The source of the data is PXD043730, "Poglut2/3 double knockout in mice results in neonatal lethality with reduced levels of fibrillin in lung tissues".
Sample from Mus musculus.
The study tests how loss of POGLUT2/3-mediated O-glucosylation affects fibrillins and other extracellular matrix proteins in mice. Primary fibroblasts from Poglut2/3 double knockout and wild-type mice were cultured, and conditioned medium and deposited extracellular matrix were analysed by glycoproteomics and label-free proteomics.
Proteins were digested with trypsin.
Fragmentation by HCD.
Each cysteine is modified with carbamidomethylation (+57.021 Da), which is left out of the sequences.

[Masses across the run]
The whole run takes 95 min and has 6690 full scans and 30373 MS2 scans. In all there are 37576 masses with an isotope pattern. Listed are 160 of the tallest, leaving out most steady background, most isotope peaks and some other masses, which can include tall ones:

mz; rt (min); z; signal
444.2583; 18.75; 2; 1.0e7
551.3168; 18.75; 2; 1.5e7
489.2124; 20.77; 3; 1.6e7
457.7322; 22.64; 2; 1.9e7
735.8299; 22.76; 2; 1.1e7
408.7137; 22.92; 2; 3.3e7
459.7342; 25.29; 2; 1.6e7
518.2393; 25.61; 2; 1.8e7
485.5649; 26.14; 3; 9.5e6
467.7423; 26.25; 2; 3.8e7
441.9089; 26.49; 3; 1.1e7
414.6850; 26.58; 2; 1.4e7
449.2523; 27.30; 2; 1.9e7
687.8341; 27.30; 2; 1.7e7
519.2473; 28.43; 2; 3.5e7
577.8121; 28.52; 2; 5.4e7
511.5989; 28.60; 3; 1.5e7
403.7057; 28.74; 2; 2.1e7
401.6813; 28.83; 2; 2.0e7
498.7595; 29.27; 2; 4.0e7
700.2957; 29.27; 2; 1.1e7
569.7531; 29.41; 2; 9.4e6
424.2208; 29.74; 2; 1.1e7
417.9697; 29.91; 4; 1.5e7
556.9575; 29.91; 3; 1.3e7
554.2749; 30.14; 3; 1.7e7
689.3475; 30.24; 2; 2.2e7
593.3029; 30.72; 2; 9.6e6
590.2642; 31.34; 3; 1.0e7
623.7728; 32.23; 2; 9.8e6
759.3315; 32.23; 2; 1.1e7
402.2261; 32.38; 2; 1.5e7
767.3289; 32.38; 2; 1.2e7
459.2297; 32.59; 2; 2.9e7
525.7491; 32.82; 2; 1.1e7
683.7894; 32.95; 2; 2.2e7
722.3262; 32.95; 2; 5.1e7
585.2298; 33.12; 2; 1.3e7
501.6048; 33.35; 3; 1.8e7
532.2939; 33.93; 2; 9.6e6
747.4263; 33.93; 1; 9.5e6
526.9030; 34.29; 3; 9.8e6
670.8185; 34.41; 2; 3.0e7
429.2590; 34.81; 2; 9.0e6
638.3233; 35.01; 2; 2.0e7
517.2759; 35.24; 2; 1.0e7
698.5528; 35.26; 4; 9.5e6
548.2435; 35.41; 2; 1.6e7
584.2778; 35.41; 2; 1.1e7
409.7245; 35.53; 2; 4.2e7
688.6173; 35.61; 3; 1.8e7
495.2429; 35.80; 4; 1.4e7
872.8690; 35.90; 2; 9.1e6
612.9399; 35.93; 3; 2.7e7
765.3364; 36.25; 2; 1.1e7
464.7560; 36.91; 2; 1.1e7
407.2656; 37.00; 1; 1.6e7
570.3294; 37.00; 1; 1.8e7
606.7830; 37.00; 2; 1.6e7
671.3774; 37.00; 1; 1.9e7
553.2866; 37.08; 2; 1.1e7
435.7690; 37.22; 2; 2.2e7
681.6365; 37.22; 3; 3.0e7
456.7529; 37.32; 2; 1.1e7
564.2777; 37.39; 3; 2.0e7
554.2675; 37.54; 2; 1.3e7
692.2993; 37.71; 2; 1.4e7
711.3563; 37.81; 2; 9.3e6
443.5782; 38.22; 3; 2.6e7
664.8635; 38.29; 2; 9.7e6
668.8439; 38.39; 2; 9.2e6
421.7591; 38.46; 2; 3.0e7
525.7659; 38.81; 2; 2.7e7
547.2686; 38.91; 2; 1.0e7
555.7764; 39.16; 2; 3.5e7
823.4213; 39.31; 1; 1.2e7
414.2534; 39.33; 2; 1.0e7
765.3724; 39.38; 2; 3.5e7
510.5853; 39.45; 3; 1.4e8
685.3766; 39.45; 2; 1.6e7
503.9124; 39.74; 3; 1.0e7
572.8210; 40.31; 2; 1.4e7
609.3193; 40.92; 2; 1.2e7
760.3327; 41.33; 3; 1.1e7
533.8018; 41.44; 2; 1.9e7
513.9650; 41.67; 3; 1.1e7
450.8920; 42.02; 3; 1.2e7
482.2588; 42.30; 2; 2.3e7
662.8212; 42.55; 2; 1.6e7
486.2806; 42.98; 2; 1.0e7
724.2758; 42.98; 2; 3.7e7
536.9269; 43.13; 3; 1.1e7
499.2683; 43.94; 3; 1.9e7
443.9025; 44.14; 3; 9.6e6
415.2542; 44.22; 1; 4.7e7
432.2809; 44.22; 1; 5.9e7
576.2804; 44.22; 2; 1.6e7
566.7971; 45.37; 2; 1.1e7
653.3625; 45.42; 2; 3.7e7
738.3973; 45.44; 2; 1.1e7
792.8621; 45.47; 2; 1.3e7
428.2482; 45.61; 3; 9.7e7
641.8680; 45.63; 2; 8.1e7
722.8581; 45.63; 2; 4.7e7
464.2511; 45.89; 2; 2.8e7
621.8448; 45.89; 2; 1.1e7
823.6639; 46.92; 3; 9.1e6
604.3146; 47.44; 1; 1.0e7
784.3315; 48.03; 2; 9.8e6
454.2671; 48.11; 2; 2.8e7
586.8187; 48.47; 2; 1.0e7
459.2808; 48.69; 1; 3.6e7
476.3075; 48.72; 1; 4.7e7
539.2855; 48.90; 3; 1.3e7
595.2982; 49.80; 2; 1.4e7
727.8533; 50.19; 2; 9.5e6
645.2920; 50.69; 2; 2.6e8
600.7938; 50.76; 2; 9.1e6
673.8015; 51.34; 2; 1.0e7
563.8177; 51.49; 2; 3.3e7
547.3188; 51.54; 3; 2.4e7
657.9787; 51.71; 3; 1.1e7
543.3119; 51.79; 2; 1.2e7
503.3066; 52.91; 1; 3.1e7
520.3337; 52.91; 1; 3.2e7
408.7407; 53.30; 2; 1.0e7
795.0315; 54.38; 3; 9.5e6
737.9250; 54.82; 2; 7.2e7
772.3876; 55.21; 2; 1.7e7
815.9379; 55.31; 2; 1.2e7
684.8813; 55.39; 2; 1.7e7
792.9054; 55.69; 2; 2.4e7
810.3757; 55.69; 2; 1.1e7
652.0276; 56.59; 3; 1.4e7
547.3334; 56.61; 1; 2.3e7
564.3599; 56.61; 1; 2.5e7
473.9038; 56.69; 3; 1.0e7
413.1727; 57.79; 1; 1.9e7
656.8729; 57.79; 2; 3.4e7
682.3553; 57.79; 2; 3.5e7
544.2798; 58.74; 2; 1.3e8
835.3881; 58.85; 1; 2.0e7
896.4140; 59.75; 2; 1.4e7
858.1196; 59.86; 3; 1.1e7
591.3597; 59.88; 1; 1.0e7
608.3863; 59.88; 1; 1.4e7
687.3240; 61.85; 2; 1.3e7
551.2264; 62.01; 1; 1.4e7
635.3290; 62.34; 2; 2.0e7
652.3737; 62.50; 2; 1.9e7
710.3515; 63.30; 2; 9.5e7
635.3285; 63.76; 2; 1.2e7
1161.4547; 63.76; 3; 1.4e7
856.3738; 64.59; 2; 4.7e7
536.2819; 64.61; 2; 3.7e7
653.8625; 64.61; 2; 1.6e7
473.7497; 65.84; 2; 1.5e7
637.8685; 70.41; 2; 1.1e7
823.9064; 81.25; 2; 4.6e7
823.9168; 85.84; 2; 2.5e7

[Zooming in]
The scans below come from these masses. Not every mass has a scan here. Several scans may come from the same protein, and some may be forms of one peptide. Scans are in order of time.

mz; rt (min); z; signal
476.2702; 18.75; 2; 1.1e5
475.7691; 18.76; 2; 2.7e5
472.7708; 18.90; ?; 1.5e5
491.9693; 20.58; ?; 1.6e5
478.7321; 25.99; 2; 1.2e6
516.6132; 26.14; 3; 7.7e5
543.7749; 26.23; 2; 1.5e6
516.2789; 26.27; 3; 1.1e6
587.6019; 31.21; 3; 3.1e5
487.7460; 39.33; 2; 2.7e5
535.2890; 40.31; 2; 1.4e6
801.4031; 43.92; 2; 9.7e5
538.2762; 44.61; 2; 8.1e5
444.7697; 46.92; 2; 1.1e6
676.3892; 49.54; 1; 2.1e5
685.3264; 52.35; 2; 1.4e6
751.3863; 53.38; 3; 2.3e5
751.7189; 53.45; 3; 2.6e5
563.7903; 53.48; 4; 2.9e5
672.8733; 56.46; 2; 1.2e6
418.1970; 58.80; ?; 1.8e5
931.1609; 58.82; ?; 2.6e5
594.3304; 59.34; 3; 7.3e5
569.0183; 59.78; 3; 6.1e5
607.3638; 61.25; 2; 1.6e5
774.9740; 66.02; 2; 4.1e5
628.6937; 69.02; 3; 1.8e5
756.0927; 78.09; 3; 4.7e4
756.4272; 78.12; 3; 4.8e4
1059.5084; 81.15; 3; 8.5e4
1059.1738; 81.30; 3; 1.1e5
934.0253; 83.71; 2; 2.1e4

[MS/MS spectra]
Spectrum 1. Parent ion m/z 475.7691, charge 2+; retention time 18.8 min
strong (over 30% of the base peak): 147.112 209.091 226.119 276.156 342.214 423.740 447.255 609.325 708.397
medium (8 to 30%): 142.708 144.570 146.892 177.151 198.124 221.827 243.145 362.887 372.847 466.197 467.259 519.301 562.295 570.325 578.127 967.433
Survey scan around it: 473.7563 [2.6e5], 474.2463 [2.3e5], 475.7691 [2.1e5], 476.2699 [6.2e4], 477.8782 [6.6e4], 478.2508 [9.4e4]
Peak annotations: 147.112 = y1 | 226.119 = b2-17 | 243.145 = b2 | 276.156 = y2 | 342.214 = b3 | 467.259 = p-17(2+) | 562.295 = b5 | 609.325 = y5 | 708.397 = y6
Proposed sequence: NKVGYIEK (firm, 99%)
Protein: Immunoglobulin superfamily member 10 (Igsf10, Q3V1M1)

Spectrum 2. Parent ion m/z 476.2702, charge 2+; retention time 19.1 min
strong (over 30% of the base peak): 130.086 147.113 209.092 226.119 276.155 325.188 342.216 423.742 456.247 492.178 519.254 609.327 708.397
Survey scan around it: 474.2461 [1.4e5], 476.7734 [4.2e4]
Peak annotations: 130.086 = y1-17 | 147.113 = y1 | 226.119 = b2-17 | 276.155 = y2 | 325.188 = b3-17 | 342.216 = b3 | 609.327 = y5 | 708.397 = y6
Proposed sequence: NKVGYIEK via the M+1 peak (firm, 99%)
Protein: Immunoglobulin superfamily member 10 (Igsf10, Q3V1M1)

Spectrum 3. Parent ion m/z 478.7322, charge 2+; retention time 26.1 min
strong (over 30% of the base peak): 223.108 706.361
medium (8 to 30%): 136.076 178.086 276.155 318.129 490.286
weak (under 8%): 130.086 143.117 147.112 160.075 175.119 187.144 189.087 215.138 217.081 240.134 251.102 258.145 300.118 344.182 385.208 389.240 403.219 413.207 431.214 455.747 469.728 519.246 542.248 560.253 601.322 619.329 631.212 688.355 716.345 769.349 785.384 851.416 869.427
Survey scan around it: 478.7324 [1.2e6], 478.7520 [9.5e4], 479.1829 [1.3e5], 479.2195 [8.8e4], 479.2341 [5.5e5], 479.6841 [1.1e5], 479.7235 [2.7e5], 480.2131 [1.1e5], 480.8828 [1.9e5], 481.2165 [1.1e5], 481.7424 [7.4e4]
Peak annotations: 130.086 = y1-17 | 136.076 = imm Y | 147.112 = y1 | 187.144 = int. TI-28 | 189.087 = int. SE-28 | 215.138 = int. TI | 217.081 = int. SE | 223.108 = a2 | 251.102 = b2 | 258.145 = y2-18 | 276.155 = y2 | 300.118 = int. SET-18 | 318.129 = int. SET | 344.182 = int. ETI | 389.240 = y3 | 431.214 = int. SETI | 469.728 = p-18(2+) | 490.286 = y4 | 601.322 = y5-18 | 619.329 = y5 | 688.355 = y6-18 | 706.361 = y6 | 851.416 = y7-18 | 869.427 = y7
Proposed sequence: SYSETIEK (firm, 99%)
Protein: Immunoglobulin superfamily member 10 (Igsf10, Q3V1M1)

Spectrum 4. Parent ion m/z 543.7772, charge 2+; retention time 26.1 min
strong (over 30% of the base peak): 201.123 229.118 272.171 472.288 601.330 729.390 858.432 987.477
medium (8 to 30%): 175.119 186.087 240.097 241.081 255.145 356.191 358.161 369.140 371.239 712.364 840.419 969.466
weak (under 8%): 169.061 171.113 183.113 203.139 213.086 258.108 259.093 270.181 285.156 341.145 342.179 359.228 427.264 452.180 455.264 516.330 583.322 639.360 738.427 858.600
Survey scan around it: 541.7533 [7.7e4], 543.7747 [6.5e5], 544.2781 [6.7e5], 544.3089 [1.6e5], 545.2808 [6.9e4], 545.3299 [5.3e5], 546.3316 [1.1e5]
Peak annotations: 175.119 = y1 | 201.123 = a2 | 229.118 = b2 | 240.097 = int. EQ-18 | 241.081 = int. EE-18 | 255.145 = y2-17 | 258.108 = int. EQ | 259.093 = int. EE | 272.171 = y2 | 356.191 = y6-18(2+) | 358.161 = b3 | 371.239 = y3 | 455.264 = y4-17 | 472.288 = y4 | 583.322 = y5-18 | 601.330 = y5 | 712.364 = y6-17 | 729.390 = y6 | 840.419 = y7-18 | 858.432 = y7 | 969.466 = y8-18 | 987.477 = y8
Proposed sequence: VEEQETVPR (firm, 99%)
Protein: Immunoglobulin superfamily member 10 (Igsf10, Q3V1M1)

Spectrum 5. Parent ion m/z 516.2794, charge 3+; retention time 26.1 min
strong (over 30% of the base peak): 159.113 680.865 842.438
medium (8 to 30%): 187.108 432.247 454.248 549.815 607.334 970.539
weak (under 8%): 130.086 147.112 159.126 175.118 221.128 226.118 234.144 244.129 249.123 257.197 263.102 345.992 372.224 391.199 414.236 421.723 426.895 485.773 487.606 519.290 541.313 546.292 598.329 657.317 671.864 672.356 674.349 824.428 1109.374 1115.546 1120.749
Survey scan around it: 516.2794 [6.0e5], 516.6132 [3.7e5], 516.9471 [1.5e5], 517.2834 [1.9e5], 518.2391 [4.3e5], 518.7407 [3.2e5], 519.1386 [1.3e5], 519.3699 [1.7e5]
Peak annotations: 130.086 = y1-17 | 147.112 = y1 | 159.113 = a2 | 187.108 = b2 | 234.144 = y2 | 244.129 = int. DK | 257.197 = int. KK | 263.102 = int. FD | 372.224 = int. DKK | 391.199 = int. FDK | 414.236 = y4-18 | 421.723 = y8(2+) | 432.247 = y4 | 454.248 = y12(3+) | 485.773 = y9(2+) | 541.313 = y10-17(2+) | 546.292 = y5 | 549.815 = y10(2+) | 598.329 = y11-18(2+) | 607.334 = y11(2+) | 657.317 = y6-17 | 671.864 = y12-18(2+) | 672.356 = y12-17(2+) | 674.349 = y6 | 680.865 = y12(2+) | 824.428 = y8-18 | 842.438 = y8 | 970.539 = y9
Proposed sequence: SVFDKKPAQNPTSK (firm, 99%)
Protein: Immunoglobulin superfamily member 10 (Igsf10, Q3V1M1)

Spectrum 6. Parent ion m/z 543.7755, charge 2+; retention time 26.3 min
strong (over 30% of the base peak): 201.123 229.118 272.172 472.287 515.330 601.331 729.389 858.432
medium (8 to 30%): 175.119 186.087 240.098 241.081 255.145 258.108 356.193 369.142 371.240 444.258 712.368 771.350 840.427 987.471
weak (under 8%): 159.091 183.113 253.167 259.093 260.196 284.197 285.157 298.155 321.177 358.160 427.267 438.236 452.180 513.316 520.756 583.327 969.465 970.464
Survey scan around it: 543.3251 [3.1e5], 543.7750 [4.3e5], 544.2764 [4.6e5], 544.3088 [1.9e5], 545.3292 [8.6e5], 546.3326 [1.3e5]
The same precursor as scan 4 and at about the same time. Recurring here: scan 4's y1, y2, y3, y4, y5, y6, y7 and y8.
Peak annotations: 175.119 = y1 | 201.123 = a2 | 229.118 = b2 | 240.098 = int. EQ-18 | 241.081 = int. EE-18 | 255.145 = y2-17 | 258.108 = int. EQ | 259.093 = int. EE | 272.172 = y2 | 356.193 = y6-18(2+) | 358.160 = b3 | 371.240 = y3 | 472.287 = y4 | 601.331 = y5 | 712.368 = y6-17 | 729.389 = y6 | 840.427 = y7-18 | 858.432 = y7 | 969.465 = y8-18 | 970.464 = y8-18 13C | 987.471 = y8
Proposed sequence: VEEQETVPR (firm, 99%)
Protein: Immunoglobulin superfamily member 10 (Igsf10, Q3V1M1)

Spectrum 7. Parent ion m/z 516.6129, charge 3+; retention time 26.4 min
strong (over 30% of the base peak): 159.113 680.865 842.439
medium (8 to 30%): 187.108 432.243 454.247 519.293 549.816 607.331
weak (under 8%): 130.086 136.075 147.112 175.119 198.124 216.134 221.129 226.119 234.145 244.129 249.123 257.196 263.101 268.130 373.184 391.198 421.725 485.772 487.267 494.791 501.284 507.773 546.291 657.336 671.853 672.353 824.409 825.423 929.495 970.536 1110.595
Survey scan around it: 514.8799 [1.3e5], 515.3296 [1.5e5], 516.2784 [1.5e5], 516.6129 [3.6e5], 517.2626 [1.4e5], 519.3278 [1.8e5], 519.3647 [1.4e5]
Peak annotations: 130.086 = y1-17 | 147.112 = y1 | 159.113 = a2 | 187.108 = b2 | 216.134 = y2-18 | 234.145 = y2 | 244.129 = int. DK | 257.196 = int. KK | 263.101 = int. FD | 391.198 = int. FDK | 421.725 = y8(2+) | 432.243 = y4 | 454.247 = y12(3+) | 485.772 = y9(2+) | 487.267 = y13(3+) | 501.284 = b9(2+) | 519.293 = int. FDKK | 546.291 = y5 | 549.816 = y10(2+) | 607.331 = y11(2+) | 657.336 = b12(2+) | 671.853 = y12-18(2+) | 672.353 = y12-17(2+) | 680.865 = y12(2+) | 825.423 = y8-17 | 842.439 = y8 | 970.536 = y9
Proposed sequence: SVFDKKPAQNPTSK via the M+1 peak (firm, 99%)
Protein: Immunoglobulin superfamily member 10 (Igsf10, Q3V1M1)

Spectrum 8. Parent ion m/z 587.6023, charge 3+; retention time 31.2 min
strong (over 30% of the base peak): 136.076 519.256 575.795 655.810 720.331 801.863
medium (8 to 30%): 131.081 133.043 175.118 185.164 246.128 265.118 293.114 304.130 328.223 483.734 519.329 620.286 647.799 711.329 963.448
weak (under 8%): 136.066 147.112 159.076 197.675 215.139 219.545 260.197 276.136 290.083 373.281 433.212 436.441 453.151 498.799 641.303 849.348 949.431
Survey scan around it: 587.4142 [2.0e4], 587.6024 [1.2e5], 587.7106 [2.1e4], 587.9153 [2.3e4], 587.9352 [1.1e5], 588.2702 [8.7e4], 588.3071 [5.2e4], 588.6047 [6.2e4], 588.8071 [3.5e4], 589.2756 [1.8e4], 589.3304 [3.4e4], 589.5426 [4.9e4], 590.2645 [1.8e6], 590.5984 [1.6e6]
Peak annotations: 131.081 = a2 | 133.043 = imm C(cam) | 136.076 = imm Y | 159.076 = b2 | 175.118 = y1 | 265.118 = int. TY | 290.083 = int. EC | 293.114 = int. YE | 304.130 = b3-18 | 433.212 = y8(2+) | 483.734 = y9(2+) | 519.256 = y10(2+) | 575.795 = y11(2+) | 655.810 = y12(2+) | 711.329 = y13-18(2+) | 720.331 = y13(2+) | 801.863 = y14(2+) | 949.431 = y9-17
Proposed sequence: GTYECIATSSSGSERR (firm, 99%)
Protein: Immunoglobulin superfamily member 10 (Igsf10, Q3V1M1)

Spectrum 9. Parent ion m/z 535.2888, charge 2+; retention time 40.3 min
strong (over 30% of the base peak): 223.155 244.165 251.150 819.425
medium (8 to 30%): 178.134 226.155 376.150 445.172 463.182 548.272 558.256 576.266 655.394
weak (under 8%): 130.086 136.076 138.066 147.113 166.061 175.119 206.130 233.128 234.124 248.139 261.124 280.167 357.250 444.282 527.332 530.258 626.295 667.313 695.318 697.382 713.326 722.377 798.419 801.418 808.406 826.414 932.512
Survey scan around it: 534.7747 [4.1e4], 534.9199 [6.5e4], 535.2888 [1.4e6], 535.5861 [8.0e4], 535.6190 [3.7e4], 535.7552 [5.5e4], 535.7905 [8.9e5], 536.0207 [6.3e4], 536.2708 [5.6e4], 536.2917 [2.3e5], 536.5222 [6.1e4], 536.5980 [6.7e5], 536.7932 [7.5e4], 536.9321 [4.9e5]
Peak annotations: 130.086 = y1-17 | 136.076 = imm Y | 147.113 = y1 | 223.155 = a2 | 226.155 = y2-18 | 233.128 = int. PY-28 | 244.165 = y2 | 251.150 = b2 | 261.124 = int. PY | 357.250 = y3 | 376.150 = int. PYD | 444.282 = y4 | 463.182 = int. PYDS | 576.266 = int. PYDSL | 626.295 = b5 | 695.318 = b6-18 | 713.326 = b6 | 722.377 = y6 | 798.419 = a7 | 801.418 = y7-18 | 808.406 = b7-18 | 819.425 = y7 | 826.414 = b7 | 932.512 = y8
Proposed sequence: HLPYDSLPK (firm, 99%)
Protein: Immunoglobulin superfamily member 10 (Igsf10, Q3V1M1)

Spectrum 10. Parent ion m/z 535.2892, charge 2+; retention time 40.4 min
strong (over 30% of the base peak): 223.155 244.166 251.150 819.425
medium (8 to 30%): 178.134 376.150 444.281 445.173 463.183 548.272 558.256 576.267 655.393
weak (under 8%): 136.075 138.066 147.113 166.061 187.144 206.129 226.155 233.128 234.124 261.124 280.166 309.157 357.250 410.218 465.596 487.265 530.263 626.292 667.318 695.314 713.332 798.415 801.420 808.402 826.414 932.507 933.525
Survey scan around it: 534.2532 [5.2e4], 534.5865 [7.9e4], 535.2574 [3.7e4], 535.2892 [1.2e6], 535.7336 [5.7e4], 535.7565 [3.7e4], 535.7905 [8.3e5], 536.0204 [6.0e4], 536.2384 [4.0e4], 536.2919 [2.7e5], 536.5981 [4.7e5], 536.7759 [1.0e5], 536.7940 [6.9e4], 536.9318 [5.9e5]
The same precursor as scan 9 and at about the same time. Recurring here: that scan's b6, b7, y1, y2, y3, y4, y7 and y8.
Peak annotations: 136.075 = imm Y | 147.113 = y1 | 223.155 = a2 | 226.155 = y2-18 | 233.128 = int. PY-28 | 244.166 = y2 | 251.150 = b2 | 261.124 = int. PY | 357.250 = y3 | 376.150 = int. PYD | 410.218 = y7(2+) | 444.281 = y4 | 463.183 = int. PYDS | 576.267 = int. PYDSL | 626.292 = b5 | 695.314 = b6-18 | 713.332 = b6 | 798.415 = a7 | 801.420 = y7-18 | 808.402 = b7-18 | 819.425 = y7 | 826.414 = b7 | 932.507 = y8
Proposed sequence: HLPYDSLPK (firm, 99%)
Protein: Immunoglobulin superfamily member 10 (Igsf10, Q3V1M1)

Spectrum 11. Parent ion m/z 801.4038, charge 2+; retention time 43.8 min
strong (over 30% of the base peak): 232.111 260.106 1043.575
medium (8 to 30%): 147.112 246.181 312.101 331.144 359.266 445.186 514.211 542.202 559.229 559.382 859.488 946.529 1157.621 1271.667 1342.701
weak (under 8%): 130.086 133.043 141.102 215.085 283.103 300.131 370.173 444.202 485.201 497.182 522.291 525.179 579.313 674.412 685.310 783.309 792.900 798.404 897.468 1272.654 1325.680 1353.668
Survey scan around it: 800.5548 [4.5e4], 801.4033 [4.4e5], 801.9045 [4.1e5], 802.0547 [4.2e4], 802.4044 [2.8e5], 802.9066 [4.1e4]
Peak annotations: 130.086 = y1-17 | 133.043 = a1 | 147.112 = y1 | 232.111 = a2 | 246.181 = y2 | 260.106 = b2 | 300.131 = int. ANN | 331.144 = b3 | 359.266 = y3 | 370.173 = int. PSGQ | 445.186 = b4 | 485.201 = int. PSGQD | 522.291 = y10(2+) | 542.202 = b5-17 | 559.229 = b5 | 559.382 = y5 | 579.313 = y11(2+) | 674.412 = y6 | 783.309 = b8-17 | 859.488 = y8 | 946.529 = y9 | 1043.575 = y10 | 1157.621 = y11 | 1271.667 = y12 | 1325.680 = y13-17 | 1342.701 = y13
Proposed sequence: CVANNPSGQDSLLVK (firm, 99%)
Protein: Immunoglobulin superfamily member 10 (Igsf10, Q3V1M1)

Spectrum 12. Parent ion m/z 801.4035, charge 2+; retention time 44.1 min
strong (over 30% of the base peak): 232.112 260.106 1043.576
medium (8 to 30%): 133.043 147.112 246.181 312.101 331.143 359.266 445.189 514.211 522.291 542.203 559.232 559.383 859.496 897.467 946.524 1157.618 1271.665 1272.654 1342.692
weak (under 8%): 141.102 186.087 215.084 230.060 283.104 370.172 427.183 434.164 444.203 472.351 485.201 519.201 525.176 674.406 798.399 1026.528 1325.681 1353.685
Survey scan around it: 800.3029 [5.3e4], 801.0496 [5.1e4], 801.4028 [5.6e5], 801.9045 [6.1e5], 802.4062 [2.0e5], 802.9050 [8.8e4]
The same precursor as scan 11 and at about the same time. Shared peaks include scan 11's y6, y8, y9, y10, y10(2+), y11, y12 and y13.
Peak annotations: 133.043 = a1 | 147.112 = y1 | 186.087 = int. AN | 232.112 = a2 | 246.181 = y2 | 260.106 = b2 | 331.143 = b3 | 359.266 = y3 | 370.172 = int. PSGQ | 427.183 = b4-18 | 445.189 = b4 | 472.351 = y4 | 485.201 = int. PSGQD | 522.291 = y10(2+) | 542.203 = b5-17 | 559.232 = b5 | 559.383 = y5 | 674.406 = y6 | 859.496 = y8 | 946.524 = y9 | 1043.576 = y10 | 1157.618 = y11 | 1271.665 = y12 | 1325.681 = y13-17 | 1342.692 = y13
Proposed sequence: CVANNPSGQDSLLVK (firm, 99%)
Protein: Immunoglobulin superfamily member 10 (Igsf10, Q3V1M1)

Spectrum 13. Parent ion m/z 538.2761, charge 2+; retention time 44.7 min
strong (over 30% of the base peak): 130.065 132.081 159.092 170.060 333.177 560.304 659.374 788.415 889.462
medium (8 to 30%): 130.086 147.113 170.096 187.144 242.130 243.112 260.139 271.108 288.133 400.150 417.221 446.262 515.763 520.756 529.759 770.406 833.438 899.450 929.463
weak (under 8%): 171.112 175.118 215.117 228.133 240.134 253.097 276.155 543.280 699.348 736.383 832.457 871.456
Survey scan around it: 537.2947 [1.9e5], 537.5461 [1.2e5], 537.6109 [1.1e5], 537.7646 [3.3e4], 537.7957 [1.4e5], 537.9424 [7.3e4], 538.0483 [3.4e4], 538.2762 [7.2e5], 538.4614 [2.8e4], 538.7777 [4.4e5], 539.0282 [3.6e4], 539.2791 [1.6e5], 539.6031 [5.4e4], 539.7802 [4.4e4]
Peak annotations: 130.086 = y1-17 | 147.113 = y1 | 159.092 = imm W | 171.112 = int. LG | 228.133 = int. NL | 260.139 = a2 | 276.155 = y2 | 288.133 = b2 | 333.177 = y3 | 446.262 = y4 | 529.759 = p-17(2+) | 543.280 = y5-17 | 560.304 = y5 | 659.374 = y6 | 770.406 = y7-18 | 788.415 = y7 | 871.456 = y8-18 | 889.462 = y8
Proposed sequence: WTEVNLGEK (firm, 99%)
Protein: Immunoglobulin superfamily member 10 (Igsf10, Q3V1M1)

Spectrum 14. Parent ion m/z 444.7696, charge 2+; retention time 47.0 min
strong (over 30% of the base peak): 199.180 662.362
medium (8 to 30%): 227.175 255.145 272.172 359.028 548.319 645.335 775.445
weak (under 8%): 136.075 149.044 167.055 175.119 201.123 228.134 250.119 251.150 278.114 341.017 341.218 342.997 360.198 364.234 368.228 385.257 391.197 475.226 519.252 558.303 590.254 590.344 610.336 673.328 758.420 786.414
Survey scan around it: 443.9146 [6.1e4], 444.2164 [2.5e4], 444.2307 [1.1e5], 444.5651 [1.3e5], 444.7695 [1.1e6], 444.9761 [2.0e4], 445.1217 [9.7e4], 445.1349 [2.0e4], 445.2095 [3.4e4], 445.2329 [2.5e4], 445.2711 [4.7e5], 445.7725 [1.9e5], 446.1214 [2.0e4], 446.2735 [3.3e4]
Peak annotations: 136.075 = imm Y | 175.119 = y1 | 199.180 = a2 | 227.175 = b2 | 228.134 = int. IN | 250.119 = int. NY-28 | 255.145 = y2-17 | 272.172 = y2 | 278.114 = int. NY | 341.218 = b3 | 368.228 = y3-17 | 385.257 = y3 | 391.197 = int. INY | 548.319 = y4 | 645.335 = y5-17 | 662.362 = y5 | 758.420 = y6-17 | 775.445 = y6
Proposed sequence: IINYLPR (firm, 99%)
Protein: Immunoglobulin superfamily member 10 (Igsf10, Q3V1M1)

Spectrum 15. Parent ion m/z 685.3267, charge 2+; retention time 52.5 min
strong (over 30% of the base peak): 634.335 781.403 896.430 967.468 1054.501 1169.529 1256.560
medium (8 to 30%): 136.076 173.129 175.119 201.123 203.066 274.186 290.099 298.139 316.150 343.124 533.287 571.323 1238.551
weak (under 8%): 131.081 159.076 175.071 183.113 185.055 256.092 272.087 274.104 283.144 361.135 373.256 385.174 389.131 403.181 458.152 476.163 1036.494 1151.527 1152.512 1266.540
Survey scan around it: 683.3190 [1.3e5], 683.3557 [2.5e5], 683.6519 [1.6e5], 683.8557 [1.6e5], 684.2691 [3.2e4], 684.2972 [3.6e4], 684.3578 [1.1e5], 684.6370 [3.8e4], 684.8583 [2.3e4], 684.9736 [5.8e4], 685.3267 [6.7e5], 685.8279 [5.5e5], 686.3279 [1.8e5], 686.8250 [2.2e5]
Peak annotations: 131.081 = int. SA-28 | 159.076 = int. SA | 173.129 = a2 | 175.071 = int. SD-28 | 175.119 = y1 | 183.113 = b2-18 | 185.055 = int. SD-18 | 201.123 = b2 | 203.066 = int. SD | 256.092 = int. DSA-18 | 272.087 = int. SDS-18 | 274.104 = int. DSA | 274.186 = y2 | 290.099 = int. SDS | 298.139 = b3-18 | 316.150 = b3 | 361.135 = int. SDSA | 373.256 = y3 | 385.174 = b4-18 | 389.131 = int. DSAD | 403.181 = b4 | 533.287 = y4 | 634.335 = y5 | 781.403 = y6 | 896.430 = y7 | 967.468 = y8 | 1036.494 = y9-18 | 1054.501 = y9 | 1169.529 = y10 | 1238.551 = y11-18 | 1256.560 = y11
Proposed sequence: LSDSADFTCVVR (firm, 99%)
Protein: Immunoglobulin superfamily member 10 (Igsf10, Q3V1M1)

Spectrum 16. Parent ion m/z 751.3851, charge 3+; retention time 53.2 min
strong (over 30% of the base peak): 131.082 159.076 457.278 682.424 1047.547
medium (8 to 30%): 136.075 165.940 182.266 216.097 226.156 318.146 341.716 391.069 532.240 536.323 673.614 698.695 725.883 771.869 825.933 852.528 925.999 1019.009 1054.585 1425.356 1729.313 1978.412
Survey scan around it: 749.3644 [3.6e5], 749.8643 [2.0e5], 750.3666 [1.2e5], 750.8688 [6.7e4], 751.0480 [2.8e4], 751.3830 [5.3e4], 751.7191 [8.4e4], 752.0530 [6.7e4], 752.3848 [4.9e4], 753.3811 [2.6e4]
Peak annotations: 131.082 = a2 | 159.076 = b2 | 216.097 = b3 | 226.156 = int. PK | 341.716 = y6(2+) | 457.278 = y4 | 682.424 = y6 | 698.695 = y20(3+) | 725.883 = y13(2+) | 825.933 = y15(2+) | 852.528 = y8 | 925.999 = y17(2+) | 1047.547 = y20(2+) | 1054.585 = y10
Proposed sequence: SAGGESLSLHCVSDGIPKPNVK (good, 90%)
Protein: Immunoglobulin superfamily member 10 (Igsf10, Q3V1M1)

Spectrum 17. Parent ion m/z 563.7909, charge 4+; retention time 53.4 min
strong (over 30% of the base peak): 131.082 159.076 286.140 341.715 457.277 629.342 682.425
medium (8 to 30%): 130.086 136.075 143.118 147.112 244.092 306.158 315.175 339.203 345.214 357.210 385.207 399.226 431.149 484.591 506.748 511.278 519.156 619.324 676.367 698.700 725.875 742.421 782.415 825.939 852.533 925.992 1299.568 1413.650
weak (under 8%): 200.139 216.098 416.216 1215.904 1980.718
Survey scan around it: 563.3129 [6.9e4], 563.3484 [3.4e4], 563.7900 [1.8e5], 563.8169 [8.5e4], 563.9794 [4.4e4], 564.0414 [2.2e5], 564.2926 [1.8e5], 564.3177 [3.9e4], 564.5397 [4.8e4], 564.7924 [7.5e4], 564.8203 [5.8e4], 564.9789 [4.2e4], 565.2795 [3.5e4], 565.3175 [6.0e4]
The same neutral mass as scan 16, in a different charge state and at about the same time. Shared peaks include scan 16's y4, y6, y6(2+), y8, y13(2+), y15(2+), y17(2+) and y20(3+).
Peak annotations: 130.086 = y1-17 | 131.082 = a2 | 147.112 = y1 | 159.076 = b2 | 216.098 = b3 | 244.092 = int. GGE | 286.140 = int. DGI | 341.715 = y6(2+) | 457.277 = y4 | 682.425 = y6 | 698.700 = y20(3+) | 725.875 = y13(2+) | 782.415 = y14(2+) | 825.939 = y15(2+) | 852.533 = y8 | 925.992 = y17(2+)
Proposed sequence: SAGGESLSLHCVSDGIPKPNVK (good, 90%)
Protein: Immunoglobulin superfamily member 10 (Igsf10, Q3V1M1)

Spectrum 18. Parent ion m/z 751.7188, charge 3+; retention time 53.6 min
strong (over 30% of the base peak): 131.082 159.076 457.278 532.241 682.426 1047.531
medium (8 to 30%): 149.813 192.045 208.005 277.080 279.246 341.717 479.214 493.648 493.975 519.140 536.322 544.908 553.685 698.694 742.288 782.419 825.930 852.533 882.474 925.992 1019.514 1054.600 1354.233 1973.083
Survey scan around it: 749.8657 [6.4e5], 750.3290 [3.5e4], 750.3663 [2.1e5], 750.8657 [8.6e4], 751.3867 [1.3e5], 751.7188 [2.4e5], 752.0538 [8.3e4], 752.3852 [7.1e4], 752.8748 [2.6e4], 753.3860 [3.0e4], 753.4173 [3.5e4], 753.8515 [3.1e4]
Peak annotations: 131.082 = a2 | 159.076 = b2 | 341.717 = y6(2+) | 457.278 = y4 | 536.322 = int. PKPNV | 682.426 = y6 | 698.694 = y20(3+) | 782.419 = y14(2+) | 825.930 = y15(2+) | 852.533 = y8 | 882.474 = y16(2+) | 925.992 = y17(2+) | 1047.531 = y20(2+) | 1054.600 = y10
Proposed sequence: SAGGESLSLHCVSDGIPKPNVK via the M+1 peak (good, 90%)
Protein: Immunoglobulin superfamily member 10 (Igsf10, Q3V1M1)

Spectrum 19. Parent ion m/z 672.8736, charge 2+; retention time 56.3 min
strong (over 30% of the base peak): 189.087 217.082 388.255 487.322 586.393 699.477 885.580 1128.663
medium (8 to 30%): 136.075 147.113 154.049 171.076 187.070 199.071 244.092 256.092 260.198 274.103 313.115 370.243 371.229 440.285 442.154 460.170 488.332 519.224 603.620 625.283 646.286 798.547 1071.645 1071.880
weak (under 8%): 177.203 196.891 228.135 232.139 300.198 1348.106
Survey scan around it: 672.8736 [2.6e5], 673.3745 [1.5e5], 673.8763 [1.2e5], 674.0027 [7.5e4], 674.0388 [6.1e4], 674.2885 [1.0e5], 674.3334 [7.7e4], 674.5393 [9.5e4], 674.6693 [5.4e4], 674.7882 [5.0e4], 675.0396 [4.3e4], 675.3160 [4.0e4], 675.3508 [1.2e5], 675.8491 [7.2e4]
Peak annotations: 147.113 = y1 | 187.070 = int. EG | 189.087 = a2 | 199.071 = b2-18 | 217.082 = b2 | 228.135 = int. VQ | 244.092 = int. EGG | 256.092 = b3-18 | 260.198 = y2 | 274.103 = b3 | 313.115 = b4-18 | 370.243 = y3-18 | 371.229 = y3-17 | 388.255 = y3 | 440.285 = int. LVVQ | 442.154 = b5-18 | 460.170 = b5 | 487.322 = y4 | 586.393 = y5 | 699.477 = y6 | 798.547 = y7 | 885.580 = y8 | 1071.645 = y10 | 1128.663 = y11
Proposed sequence: SEGGESVLVVQLK (firm, 99%)
Protein: Immunoglobulin superfamily member 10 (Igsf10, Q3V1M1)

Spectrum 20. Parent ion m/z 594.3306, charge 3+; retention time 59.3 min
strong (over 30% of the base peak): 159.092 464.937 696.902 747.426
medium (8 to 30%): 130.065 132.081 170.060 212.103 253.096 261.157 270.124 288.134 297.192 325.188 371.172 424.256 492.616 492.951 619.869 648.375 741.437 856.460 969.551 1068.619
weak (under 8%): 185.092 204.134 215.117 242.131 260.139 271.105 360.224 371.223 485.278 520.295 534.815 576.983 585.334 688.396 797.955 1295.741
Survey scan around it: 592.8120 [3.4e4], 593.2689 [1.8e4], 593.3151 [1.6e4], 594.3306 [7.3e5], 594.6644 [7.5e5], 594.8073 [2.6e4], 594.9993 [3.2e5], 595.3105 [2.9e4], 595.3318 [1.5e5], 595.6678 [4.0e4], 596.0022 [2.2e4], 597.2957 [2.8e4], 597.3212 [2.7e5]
Peak annotations: 159.092 = imm W | 204.134 = y2 | 212.103 = int. PGG | 260.139 = a2 | 261.157 = y3 | 270.124 = b2-18 | 288.134 = b2 | 325.188 = int. PQV | 360.224 = y4 | 371.172 = b3-18 | 371.223 = y7(2+) | 424.256 = int. PGGLV | 464.937 = y14(3+) | 485.278 = y9(2+) | 534.815 = y10(2+) | 585.334 = y6 | 619.869 = y12(2+) | 648.375 = y13(2+) | 688.396 = y14-17(2+) | 696.902 = y14(2+) | 741.437 = y7 | 747.426 = y15(2+) | 797.955 = y16(2+) | 856.460 = y8 | 969.551 = y9 | 1068.619 = y10 | 1295.741 = y13
Proposed sequence: WTTPGGLVIDRPQVGGK (firm, 99%)
Protein: Immunoglobulin superfamily member 10 (Igsf10, Q3V1M1)

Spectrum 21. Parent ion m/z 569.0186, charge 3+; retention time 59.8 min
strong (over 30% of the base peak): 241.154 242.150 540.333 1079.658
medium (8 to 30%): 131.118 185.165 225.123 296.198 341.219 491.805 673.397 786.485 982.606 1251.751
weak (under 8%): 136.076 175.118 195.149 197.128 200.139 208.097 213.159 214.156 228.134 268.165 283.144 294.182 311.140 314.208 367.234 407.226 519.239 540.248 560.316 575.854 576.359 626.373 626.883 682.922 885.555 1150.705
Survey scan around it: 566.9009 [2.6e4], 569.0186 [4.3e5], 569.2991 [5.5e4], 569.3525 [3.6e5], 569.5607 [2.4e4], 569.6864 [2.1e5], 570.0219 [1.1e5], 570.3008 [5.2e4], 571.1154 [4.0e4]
Peak annotations: 175.118 = y1 | 185.165 = int. VI-28 | 197.128 = int. PV | 200.139 = int. QV-28 | 213.159 = int. VI | 214.156 = a2 | 225.123 = b2-17 | 228.134 = int. QV | 242.150 = b2 | 294.182 = int. PPV | 296.198 = int. VIT-18 | 314.208 = int. VIT | 341.219 = b3 | 491.805 = y8(2+) | 540.333 = y9(2+) | 560.316 = y4 | 575.854 = y10(2+) | 576.359 = y10(2+) 13C | 626.373 = y11(2+) | 673.397 = y5 | 682.922 = y12(2+) | 786.485 = y6 | 885.555 = y7 | 982.606 = y8 | 1079.658 = y9 | 1150.705 = y10 | 1251.751 = y11
Proposed sequence: IQVITAPPVIIEQKR (firm, 99%)
Protein: Immunoglobulin superfamily member 10 (Igsf10, Q3V1M1)

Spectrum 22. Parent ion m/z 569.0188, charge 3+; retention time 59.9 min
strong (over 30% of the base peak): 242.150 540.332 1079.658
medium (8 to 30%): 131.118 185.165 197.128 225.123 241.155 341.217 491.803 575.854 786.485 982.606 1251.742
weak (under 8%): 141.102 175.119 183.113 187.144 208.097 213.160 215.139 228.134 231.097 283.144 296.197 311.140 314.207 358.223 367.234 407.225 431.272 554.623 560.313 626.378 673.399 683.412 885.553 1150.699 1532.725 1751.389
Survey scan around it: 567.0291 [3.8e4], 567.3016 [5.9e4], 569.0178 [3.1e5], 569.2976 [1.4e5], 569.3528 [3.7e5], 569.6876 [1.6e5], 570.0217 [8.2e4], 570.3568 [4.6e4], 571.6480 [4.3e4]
The same precursor as scan 21 and at about the same time. Shared peaks include scan 21's y7, y8, y8(2+), y9, y9(2+), y10, y10(2+) and y11.
Peak annotations: 175.119 = y1 | 185.165 = int. VI-28 | 187.144 = int. IT-28 | 197.128 = int. PV | 213.160 = int. VI | 215.139 = int. IT | 225.123 = b2-17 | 228.134 = int. QV | 242.150 = b2 | 296.197 = int. VIT-18 | 314.207 = int. VIT | 341.217 = b3 | 431.272 = y3 | 491.803 = y8(2+) | 540.332 = y9(2+) | 560.313 = y4 | 575.854 = y10(2+) | 673.399 = y5 | 786.485 = y6 | 885.553 = y7 | 982.606 = y8 | 1079.658 = y9 | 1150.699 = y10 | 1251.742 = y11
Proposed sequence: IQVITAPPVIIEQKR (firm, 99%)
Protein: Immunoglobulin superfamily member 10 (Igsf10, Q3V1M1)

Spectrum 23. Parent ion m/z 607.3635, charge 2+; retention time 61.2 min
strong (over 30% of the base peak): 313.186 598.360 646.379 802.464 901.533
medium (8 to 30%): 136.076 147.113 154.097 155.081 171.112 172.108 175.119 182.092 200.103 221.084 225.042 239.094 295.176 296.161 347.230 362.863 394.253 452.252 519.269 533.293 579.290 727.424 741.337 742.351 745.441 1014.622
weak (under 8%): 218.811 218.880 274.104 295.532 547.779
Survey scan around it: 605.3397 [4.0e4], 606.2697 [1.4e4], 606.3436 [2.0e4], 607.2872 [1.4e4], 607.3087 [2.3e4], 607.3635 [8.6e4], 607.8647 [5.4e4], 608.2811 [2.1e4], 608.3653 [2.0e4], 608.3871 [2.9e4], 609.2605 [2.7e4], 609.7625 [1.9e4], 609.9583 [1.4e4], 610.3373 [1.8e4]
Peak annotations: 147.113 = y1 | 171.112 = int. LG | 172.108 = a2 | 182.092 = b2-18 | 200.103 = b2 | 274.104 = int. GES | 295.176 = b3-18 | 296.161 = b3-17 | 313.186 = b3 | 347.230 = y3 | 452.252 = b5-17 | 533.293 = y5 | 598.360 = p-18(2+) | 646.379 = y6 | 727.424 = y7-18 | 745.441 = y7 | 802.464 = y8 | 901.533 = y9 | 1014.622 = y10
Proposed sequence: QAIVGVLGESLK (firm, 99%)
Protein: Immunoglobulin superfamily member 10 (Igsf10, Q3V1M1)

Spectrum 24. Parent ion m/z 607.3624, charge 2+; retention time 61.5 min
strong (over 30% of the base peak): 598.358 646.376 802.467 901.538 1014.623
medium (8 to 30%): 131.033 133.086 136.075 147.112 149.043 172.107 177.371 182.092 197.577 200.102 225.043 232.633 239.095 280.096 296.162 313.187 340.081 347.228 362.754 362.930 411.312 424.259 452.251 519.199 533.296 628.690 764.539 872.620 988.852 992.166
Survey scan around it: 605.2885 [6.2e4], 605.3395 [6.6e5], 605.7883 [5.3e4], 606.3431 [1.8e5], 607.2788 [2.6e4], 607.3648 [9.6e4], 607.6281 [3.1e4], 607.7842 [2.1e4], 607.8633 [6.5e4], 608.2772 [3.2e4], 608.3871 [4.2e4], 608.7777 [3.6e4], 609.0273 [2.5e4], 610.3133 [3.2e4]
Same precursor as scan 23 and at about the same time. The peaks in common include scan 23's b3, y1, y3, y5, y6, y8, y9 and y10.
Peak annotations: 147.112 = y1 | 172.107 = a2 | 182.092 = b2-18 | 200.102 = b2 | 296.162 = b3-17 | 313.187 = b3 | 347.228 = y3 | 452.251 = b5-17 | 533.296 = y5 | 598.358 = p-18(2+) | 646.376 = y6 | 802.467 = y8 | 901.538 = y9 | 1014.623 = y10
Proposed sequence: QAIVGVLGESLK (firm, 99%)
Protein: Immunoglobulin superfamily member 10 (Igsf10, Q3V1M1)

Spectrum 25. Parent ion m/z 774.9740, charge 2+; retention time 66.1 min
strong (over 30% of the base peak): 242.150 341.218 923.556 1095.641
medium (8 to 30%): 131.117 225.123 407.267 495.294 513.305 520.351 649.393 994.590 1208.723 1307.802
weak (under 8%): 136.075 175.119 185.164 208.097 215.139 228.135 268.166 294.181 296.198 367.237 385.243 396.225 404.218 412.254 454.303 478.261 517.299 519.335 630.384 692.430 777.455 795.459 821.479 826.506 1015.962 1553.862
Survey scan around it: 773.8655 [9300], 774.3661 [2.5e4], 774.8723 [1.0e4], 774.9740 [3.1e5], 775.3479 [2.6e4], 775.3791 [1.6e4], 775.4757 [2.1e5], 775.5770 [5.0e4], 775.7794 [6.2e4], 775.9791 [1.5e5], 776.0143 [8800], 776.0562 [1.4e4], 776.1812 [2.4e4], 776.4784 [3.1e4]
Against scan 21, the neutral mass is about 156.10 Da lighter. The peaks in common include scan 21's b2 and b3. Shifted by that mass: scan 21's y4 to 404.218 (y3 here), y5 to 517.299 (y4 here), y6 to 630.384 (y5 here), y8 to 826.506 (y7 here), y9 to 923.556 (y8 here).
Peak annotations: 215.139 = int. IT | 225.123 = b2-17 | 228.135 = int. QV | 242.150 = b2 | 294.181 = int. PPV | 341.218 = b3 | 385.243 = int. VITA | 404.218 = y3 | 407.267 = int. PPVI | 454.303 = b4 | 517.299 = y4 | 520.351 = int. PPVII | 630.384 = y5 | 649.393 = int. PPVIIE | 826.506 = y7 | 923.556 = y8 | 994.590 = y9 | 1095.641 = y10 | 1208.723 = y11 | 1307.802 = y12
Proposed sequence: IQVITAPPVIIEQK (firm, 99%)
Protein: Immunoglobulin superfamily member 10 (Igsf10, Q3V1M1)

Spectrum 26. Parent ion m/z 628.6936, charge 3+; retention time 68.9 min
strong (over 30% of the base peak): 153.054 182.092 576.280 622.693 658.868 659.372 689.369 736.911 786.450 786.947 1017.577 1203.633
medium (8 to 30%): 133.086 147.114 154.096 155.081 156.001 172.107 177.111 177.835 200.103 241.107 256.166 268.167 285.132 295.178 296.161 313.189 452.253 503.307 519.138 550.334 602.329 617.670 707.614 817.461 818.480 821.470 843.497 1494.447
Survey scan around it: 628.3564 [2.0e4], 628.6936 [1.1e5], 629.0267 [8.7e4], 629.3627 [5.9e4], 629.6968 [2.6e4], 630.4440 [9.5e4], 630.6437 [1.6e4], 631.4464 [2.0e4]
Compared with scan 23, this peptide measures about 670.35 Da heavier. Recurring here: scan 23's b2, b3 and y1. Shifted by that mass: scan 23's y3 to 1017.577 (y9 here), y5 to 1203.633 (y11 here).
Peak annotations: 147.114 = y1 | 172.107 = a2 | 182.092 = b2-18 | 200.103 = b2 | 256.166 = int. VGV | 295.178 = b3-18 | 296.161 = b3-17 | 313.189 = b3 | 452.253 = b5-17 | 550.334 = b6-18 | 576.280 = y5 | 602.329 = y11(2+) | 622.693 = p-18(3+) | 658.868 = y12(2+) | 659.372 = y12(2+) 13C | 689.369 = y6 | 736.911 = y14(2+) | 786.450 = y15(2+) | 786.947 = y15(2+) 13C | 817.461 = y7 | 1017.577 = y9 | 1203.633 = y11
Proposed sequence: QAIVGVLGESLKLPCTAK (firm, 99%)
Protein: Immunoglobulin superfamily member 10 (Igsf10, Q3V1M1)

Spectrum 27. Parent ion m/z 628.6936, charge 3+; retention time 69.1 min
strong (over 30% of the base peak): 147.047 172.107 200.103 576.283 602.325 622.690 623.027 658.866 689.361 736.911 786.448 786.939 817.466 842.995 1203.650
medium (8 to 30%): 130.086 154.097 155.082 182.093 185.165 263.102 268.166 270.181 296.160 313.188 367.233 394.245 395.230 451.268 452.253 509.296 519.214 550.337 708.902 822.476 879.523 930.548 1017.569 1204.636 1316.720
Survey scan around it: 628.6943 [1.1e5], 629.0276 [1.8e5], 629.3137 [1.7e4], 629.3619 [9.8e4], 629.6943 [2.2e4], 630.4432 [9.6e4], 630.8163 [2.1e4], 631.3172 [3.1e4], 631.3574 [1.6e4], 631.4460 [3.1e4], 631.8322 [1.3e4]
The same precursor as scan 26 and at about the same time. Shared peaks include that scan's y6, y7, y9, y11, y11(2+), y12(2+), y14(2+) and y15(2+).
Peak annotations: 130.086 = y1-17 | 172.107 = a2 | 182.093 = b2-18 | 200.103 = b2 | 270.181 = int. IVG | 296.160 = b3-17 | 313.188 = b3 | 394.245 = b4-18 | 395.230 = b4-17 | 451.268 = b5-18 | 452.253 = b5-17 | 509.296 = y9(2+) | 550.337 = b6-18 | 576.283 = y5 | 602.325 = y11(2+) | 622.690 = p-18(3+) | 623.027 = p-17(3+) | 658.866 = y12(2+) | 689.361 = y6 | 736.911 = y14(2+) | 786.448 = y15(2+) | 817.466 = y7 | 842.995 = y16(2+) | 930.548 = y8 | 1017.569 = y9 | 1203.650 = y11 | 1316.720 = y12
Proposed sequence: QAIVGVLGESLKLPCTAK (firm, 99%)
Protein: Immunoglobulin superfamily member 10 (Igsf10, Q3V1M1)

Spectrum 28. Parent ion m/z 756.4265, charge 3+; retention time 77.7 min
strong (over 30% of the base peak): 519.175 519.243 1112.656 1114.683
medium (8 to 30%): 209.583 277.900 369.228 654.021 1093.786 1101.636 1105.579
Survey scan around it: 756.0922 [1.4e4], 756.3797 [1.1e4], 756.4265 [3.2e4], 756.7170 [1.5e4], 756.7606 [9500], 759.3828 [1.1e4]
Peak annotations: 369.228 = y3 | 1112.656 = y10
Proposed sequence: AQNSVGQAVISVPVTIVAYPPR via the M+1 peak (tentative, 50%) or something else (tentative, 50%)
Protein: Immunoglobulin superfamily member 10 (Igsf10, Q3V1M1), if the peptide is right

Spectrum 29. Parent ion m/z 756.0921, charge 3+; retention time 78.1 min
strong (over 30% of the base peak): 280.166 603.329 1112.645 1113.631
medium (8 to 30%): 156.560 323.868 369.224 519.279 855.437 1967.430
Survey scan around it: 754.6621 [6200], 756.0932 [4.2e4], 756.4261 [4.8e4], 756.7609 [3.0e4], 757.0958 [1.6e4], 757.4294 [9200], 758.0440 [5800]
Peak annotations: 369.224 = y3 | 603.329 = y5 | 855.437 = b9 | 1112.645 = y10
Proposed sequence: AQNSVGQAVISVPVTIVAYPPR (tentative, 60%) or something else (tentative, 40%)
Protein: Immunoglobulin superfamily member 10 (Igsf10, Q3V1M1), if the peptide is right

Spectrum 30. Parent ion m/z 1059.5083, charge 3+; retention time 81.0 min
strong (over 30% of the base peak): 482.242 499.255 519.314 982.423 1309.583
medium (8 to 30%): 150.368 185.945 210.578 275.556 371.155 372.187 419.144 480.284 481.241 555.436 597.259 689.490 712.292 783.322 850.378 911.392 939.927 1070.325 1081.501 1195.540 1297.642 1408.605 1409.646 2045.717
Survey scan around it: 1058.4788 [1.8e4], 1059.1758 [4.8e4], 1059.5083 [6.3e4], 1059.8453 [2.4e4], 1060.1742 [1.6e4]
Peak annotations: 481.241 = b6-18 | 482.242 = y4 | 499.255 = b6 | 597.259 = y5 | 712.292 = y6 | 783.322 = y7 | 911.392 = y8 | 982.423 = y9 | 1081.501 = y10 | 1195.540 = y11 | 1297.642 = b13 | 1309.583 = y12
Proposed sequence: ASGSPVPEVSWSLPDGTVVNNVAQADDSGYR via the M+2 peak (good, 90%)
Protein: Immunoglobulin superfamily member 10 (Igsf10, Q3V1M1)

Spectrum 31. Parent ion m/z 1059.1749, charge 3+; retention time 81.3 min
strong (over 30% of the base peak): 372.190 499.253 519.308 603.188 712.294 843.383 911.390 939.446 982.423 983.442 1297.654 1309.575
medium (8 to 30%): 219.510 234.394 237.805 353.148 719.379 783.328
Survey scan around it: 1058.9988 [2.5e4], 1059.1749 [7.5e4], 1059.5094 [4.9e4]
Peak annotations: 499.253 = b6 | 712.294 = y6 | 783.328 = y7 | 911.390 = y8 | 939.446 = y18(2+) | 982.423 = y9 | 1297.654 = b13 | 1309.575 = y12
Proposed sequence: ASGSPVPEVSWSLPDGTVVNNVAQADDSGYR via the M+1 peak (tentative, 60%) or something else (tentative, 40%)
Protein: Immunoglobulin superfamily member 10 (Igsf10, Q3V1M1), if the peptide is right

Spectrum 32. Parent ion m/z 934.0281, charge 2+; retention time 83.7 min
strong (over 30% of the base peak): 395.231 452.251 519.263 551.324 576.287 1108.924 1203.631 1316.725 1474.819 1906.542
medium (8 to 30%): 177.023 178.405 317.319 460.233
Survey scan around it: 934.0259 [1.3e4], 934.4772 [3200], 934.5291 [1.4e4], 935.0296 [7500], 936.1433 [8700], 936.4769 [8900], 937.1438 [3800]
Relative to scan 27, this peptide measures about 17.02 Da lighter. Recurring here: that scan's y5, y11 and y12.
Peak annotations: 395.231 = b4 | 452.251 = b5 | 551.324 = b6 | 576.287 = y5 | 1203.631 = y11 | 1316.725 = y12
Proposed sequence: (pyro)-QAIVGVLGESLKLPCTAK (good, 90%)
Protein: Immunoglobulin superfamily member 10 (Igsf10, Q3V1M1)

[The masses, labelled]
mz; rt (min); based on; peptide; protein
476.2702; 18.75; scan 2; NKVGYIEK via the M+1 peak; Igsf10
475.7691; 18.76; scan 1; NKVGYIEK; Igsf10
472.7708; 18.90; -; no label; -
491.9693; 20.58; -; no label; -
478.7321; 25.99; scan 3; SYSETIEK; Igsf10
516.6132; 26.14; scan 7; SVFDKKPAQNPTSK via the M+1 peak; Igsf10
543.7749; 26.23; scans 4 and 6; VEEQETVPR; Igsf10
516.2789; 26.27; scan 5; SVFDKKPAQNPTSK; Igsf10
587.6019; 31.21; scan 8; GTYECIATSSSGSERR; Igsf10
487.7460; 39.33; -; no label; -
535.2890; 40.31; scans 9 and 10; HLPYDSLPK; Igsf10
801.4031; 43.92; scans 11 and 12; CVANNPSGQDSLLVK; Igsf10
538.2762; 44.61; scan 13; WTEVNLGEK; Igsf10
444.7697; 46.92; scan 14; IINYLPR; Igsf10
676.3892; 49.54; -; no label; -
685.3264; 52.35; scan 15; LSDSADFTCVVR; Igsf10
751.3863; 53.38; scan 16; SAGGESLSLHCVSDGIPKPNVK; Igsf10
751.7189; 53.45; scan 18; SAGGESLSLHCVSDGIPKPNVK via the M+1 peak; Igsf10
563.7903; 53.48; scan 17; SAGGESLSLHCVSDGIPKPNVK; Igsf10
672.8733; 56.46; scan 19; SEGGESVLVVQLK; Igsf10
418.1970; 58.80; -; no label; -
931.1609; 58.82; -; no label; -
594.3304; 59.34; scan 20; WTTPGGLVIDRPQVGGK; Igsf10
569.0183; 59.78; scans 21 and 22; IQVITAPPVIIEQKR; Igsf10
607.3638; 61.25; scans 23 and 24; QAIVGVLGESLK; Igsf10
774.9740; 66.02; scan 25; IQVITAPPVIIEQK; Igsf10
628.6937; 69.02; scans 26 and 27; QAIVGVLGESLKLPCTAK; Igsf10
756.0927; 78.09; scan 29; AQNSVGQAVISVPVTIVAYPPR (uncertain); Igsf10, if the peptide is right
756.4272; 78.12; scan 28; AQNSVGQAVISVPVTIVAYPPR via the M+1 peak (only a guess); Igsf10, if the peptide is right
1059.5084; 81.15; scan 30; ASGSPVPEVSWSLPDGTVVNNVAQADDSGYR via the M+2 peak; Igsf10
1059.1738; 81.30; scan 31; ASGSPVPEVSWSLPDGTVVNNVAQADDSGYR via the M+1 peak (uncertain); Igsf10, if the peptide is right
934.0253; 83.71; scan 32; (pyro)-QAIVGVLGESLKLPCTAK; Igsf10

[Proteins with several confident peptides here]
- Scans 1, 2, 3, 4, 5, 6, 7, 8, 9, 10, 11, 12, 13, 14, 15, 16, 17, 18, 19, 20, 21, 22, 23, 24, 25, 26, 27, 30 and 32: 18 peptides of Immunoglobulin superfamily member 10 (Igsf10, Q3V1M1). These scans cover residues 1551-1558, 1591-1613, 1791-1838, 1884-1899, 1905-1913, 1921-1929, 2033-2063, 2276-2300, 2386-2393, 2415-2453 and 2501-2507 of its 2594 residues. Scans 28, 29 and 31 may belong here too.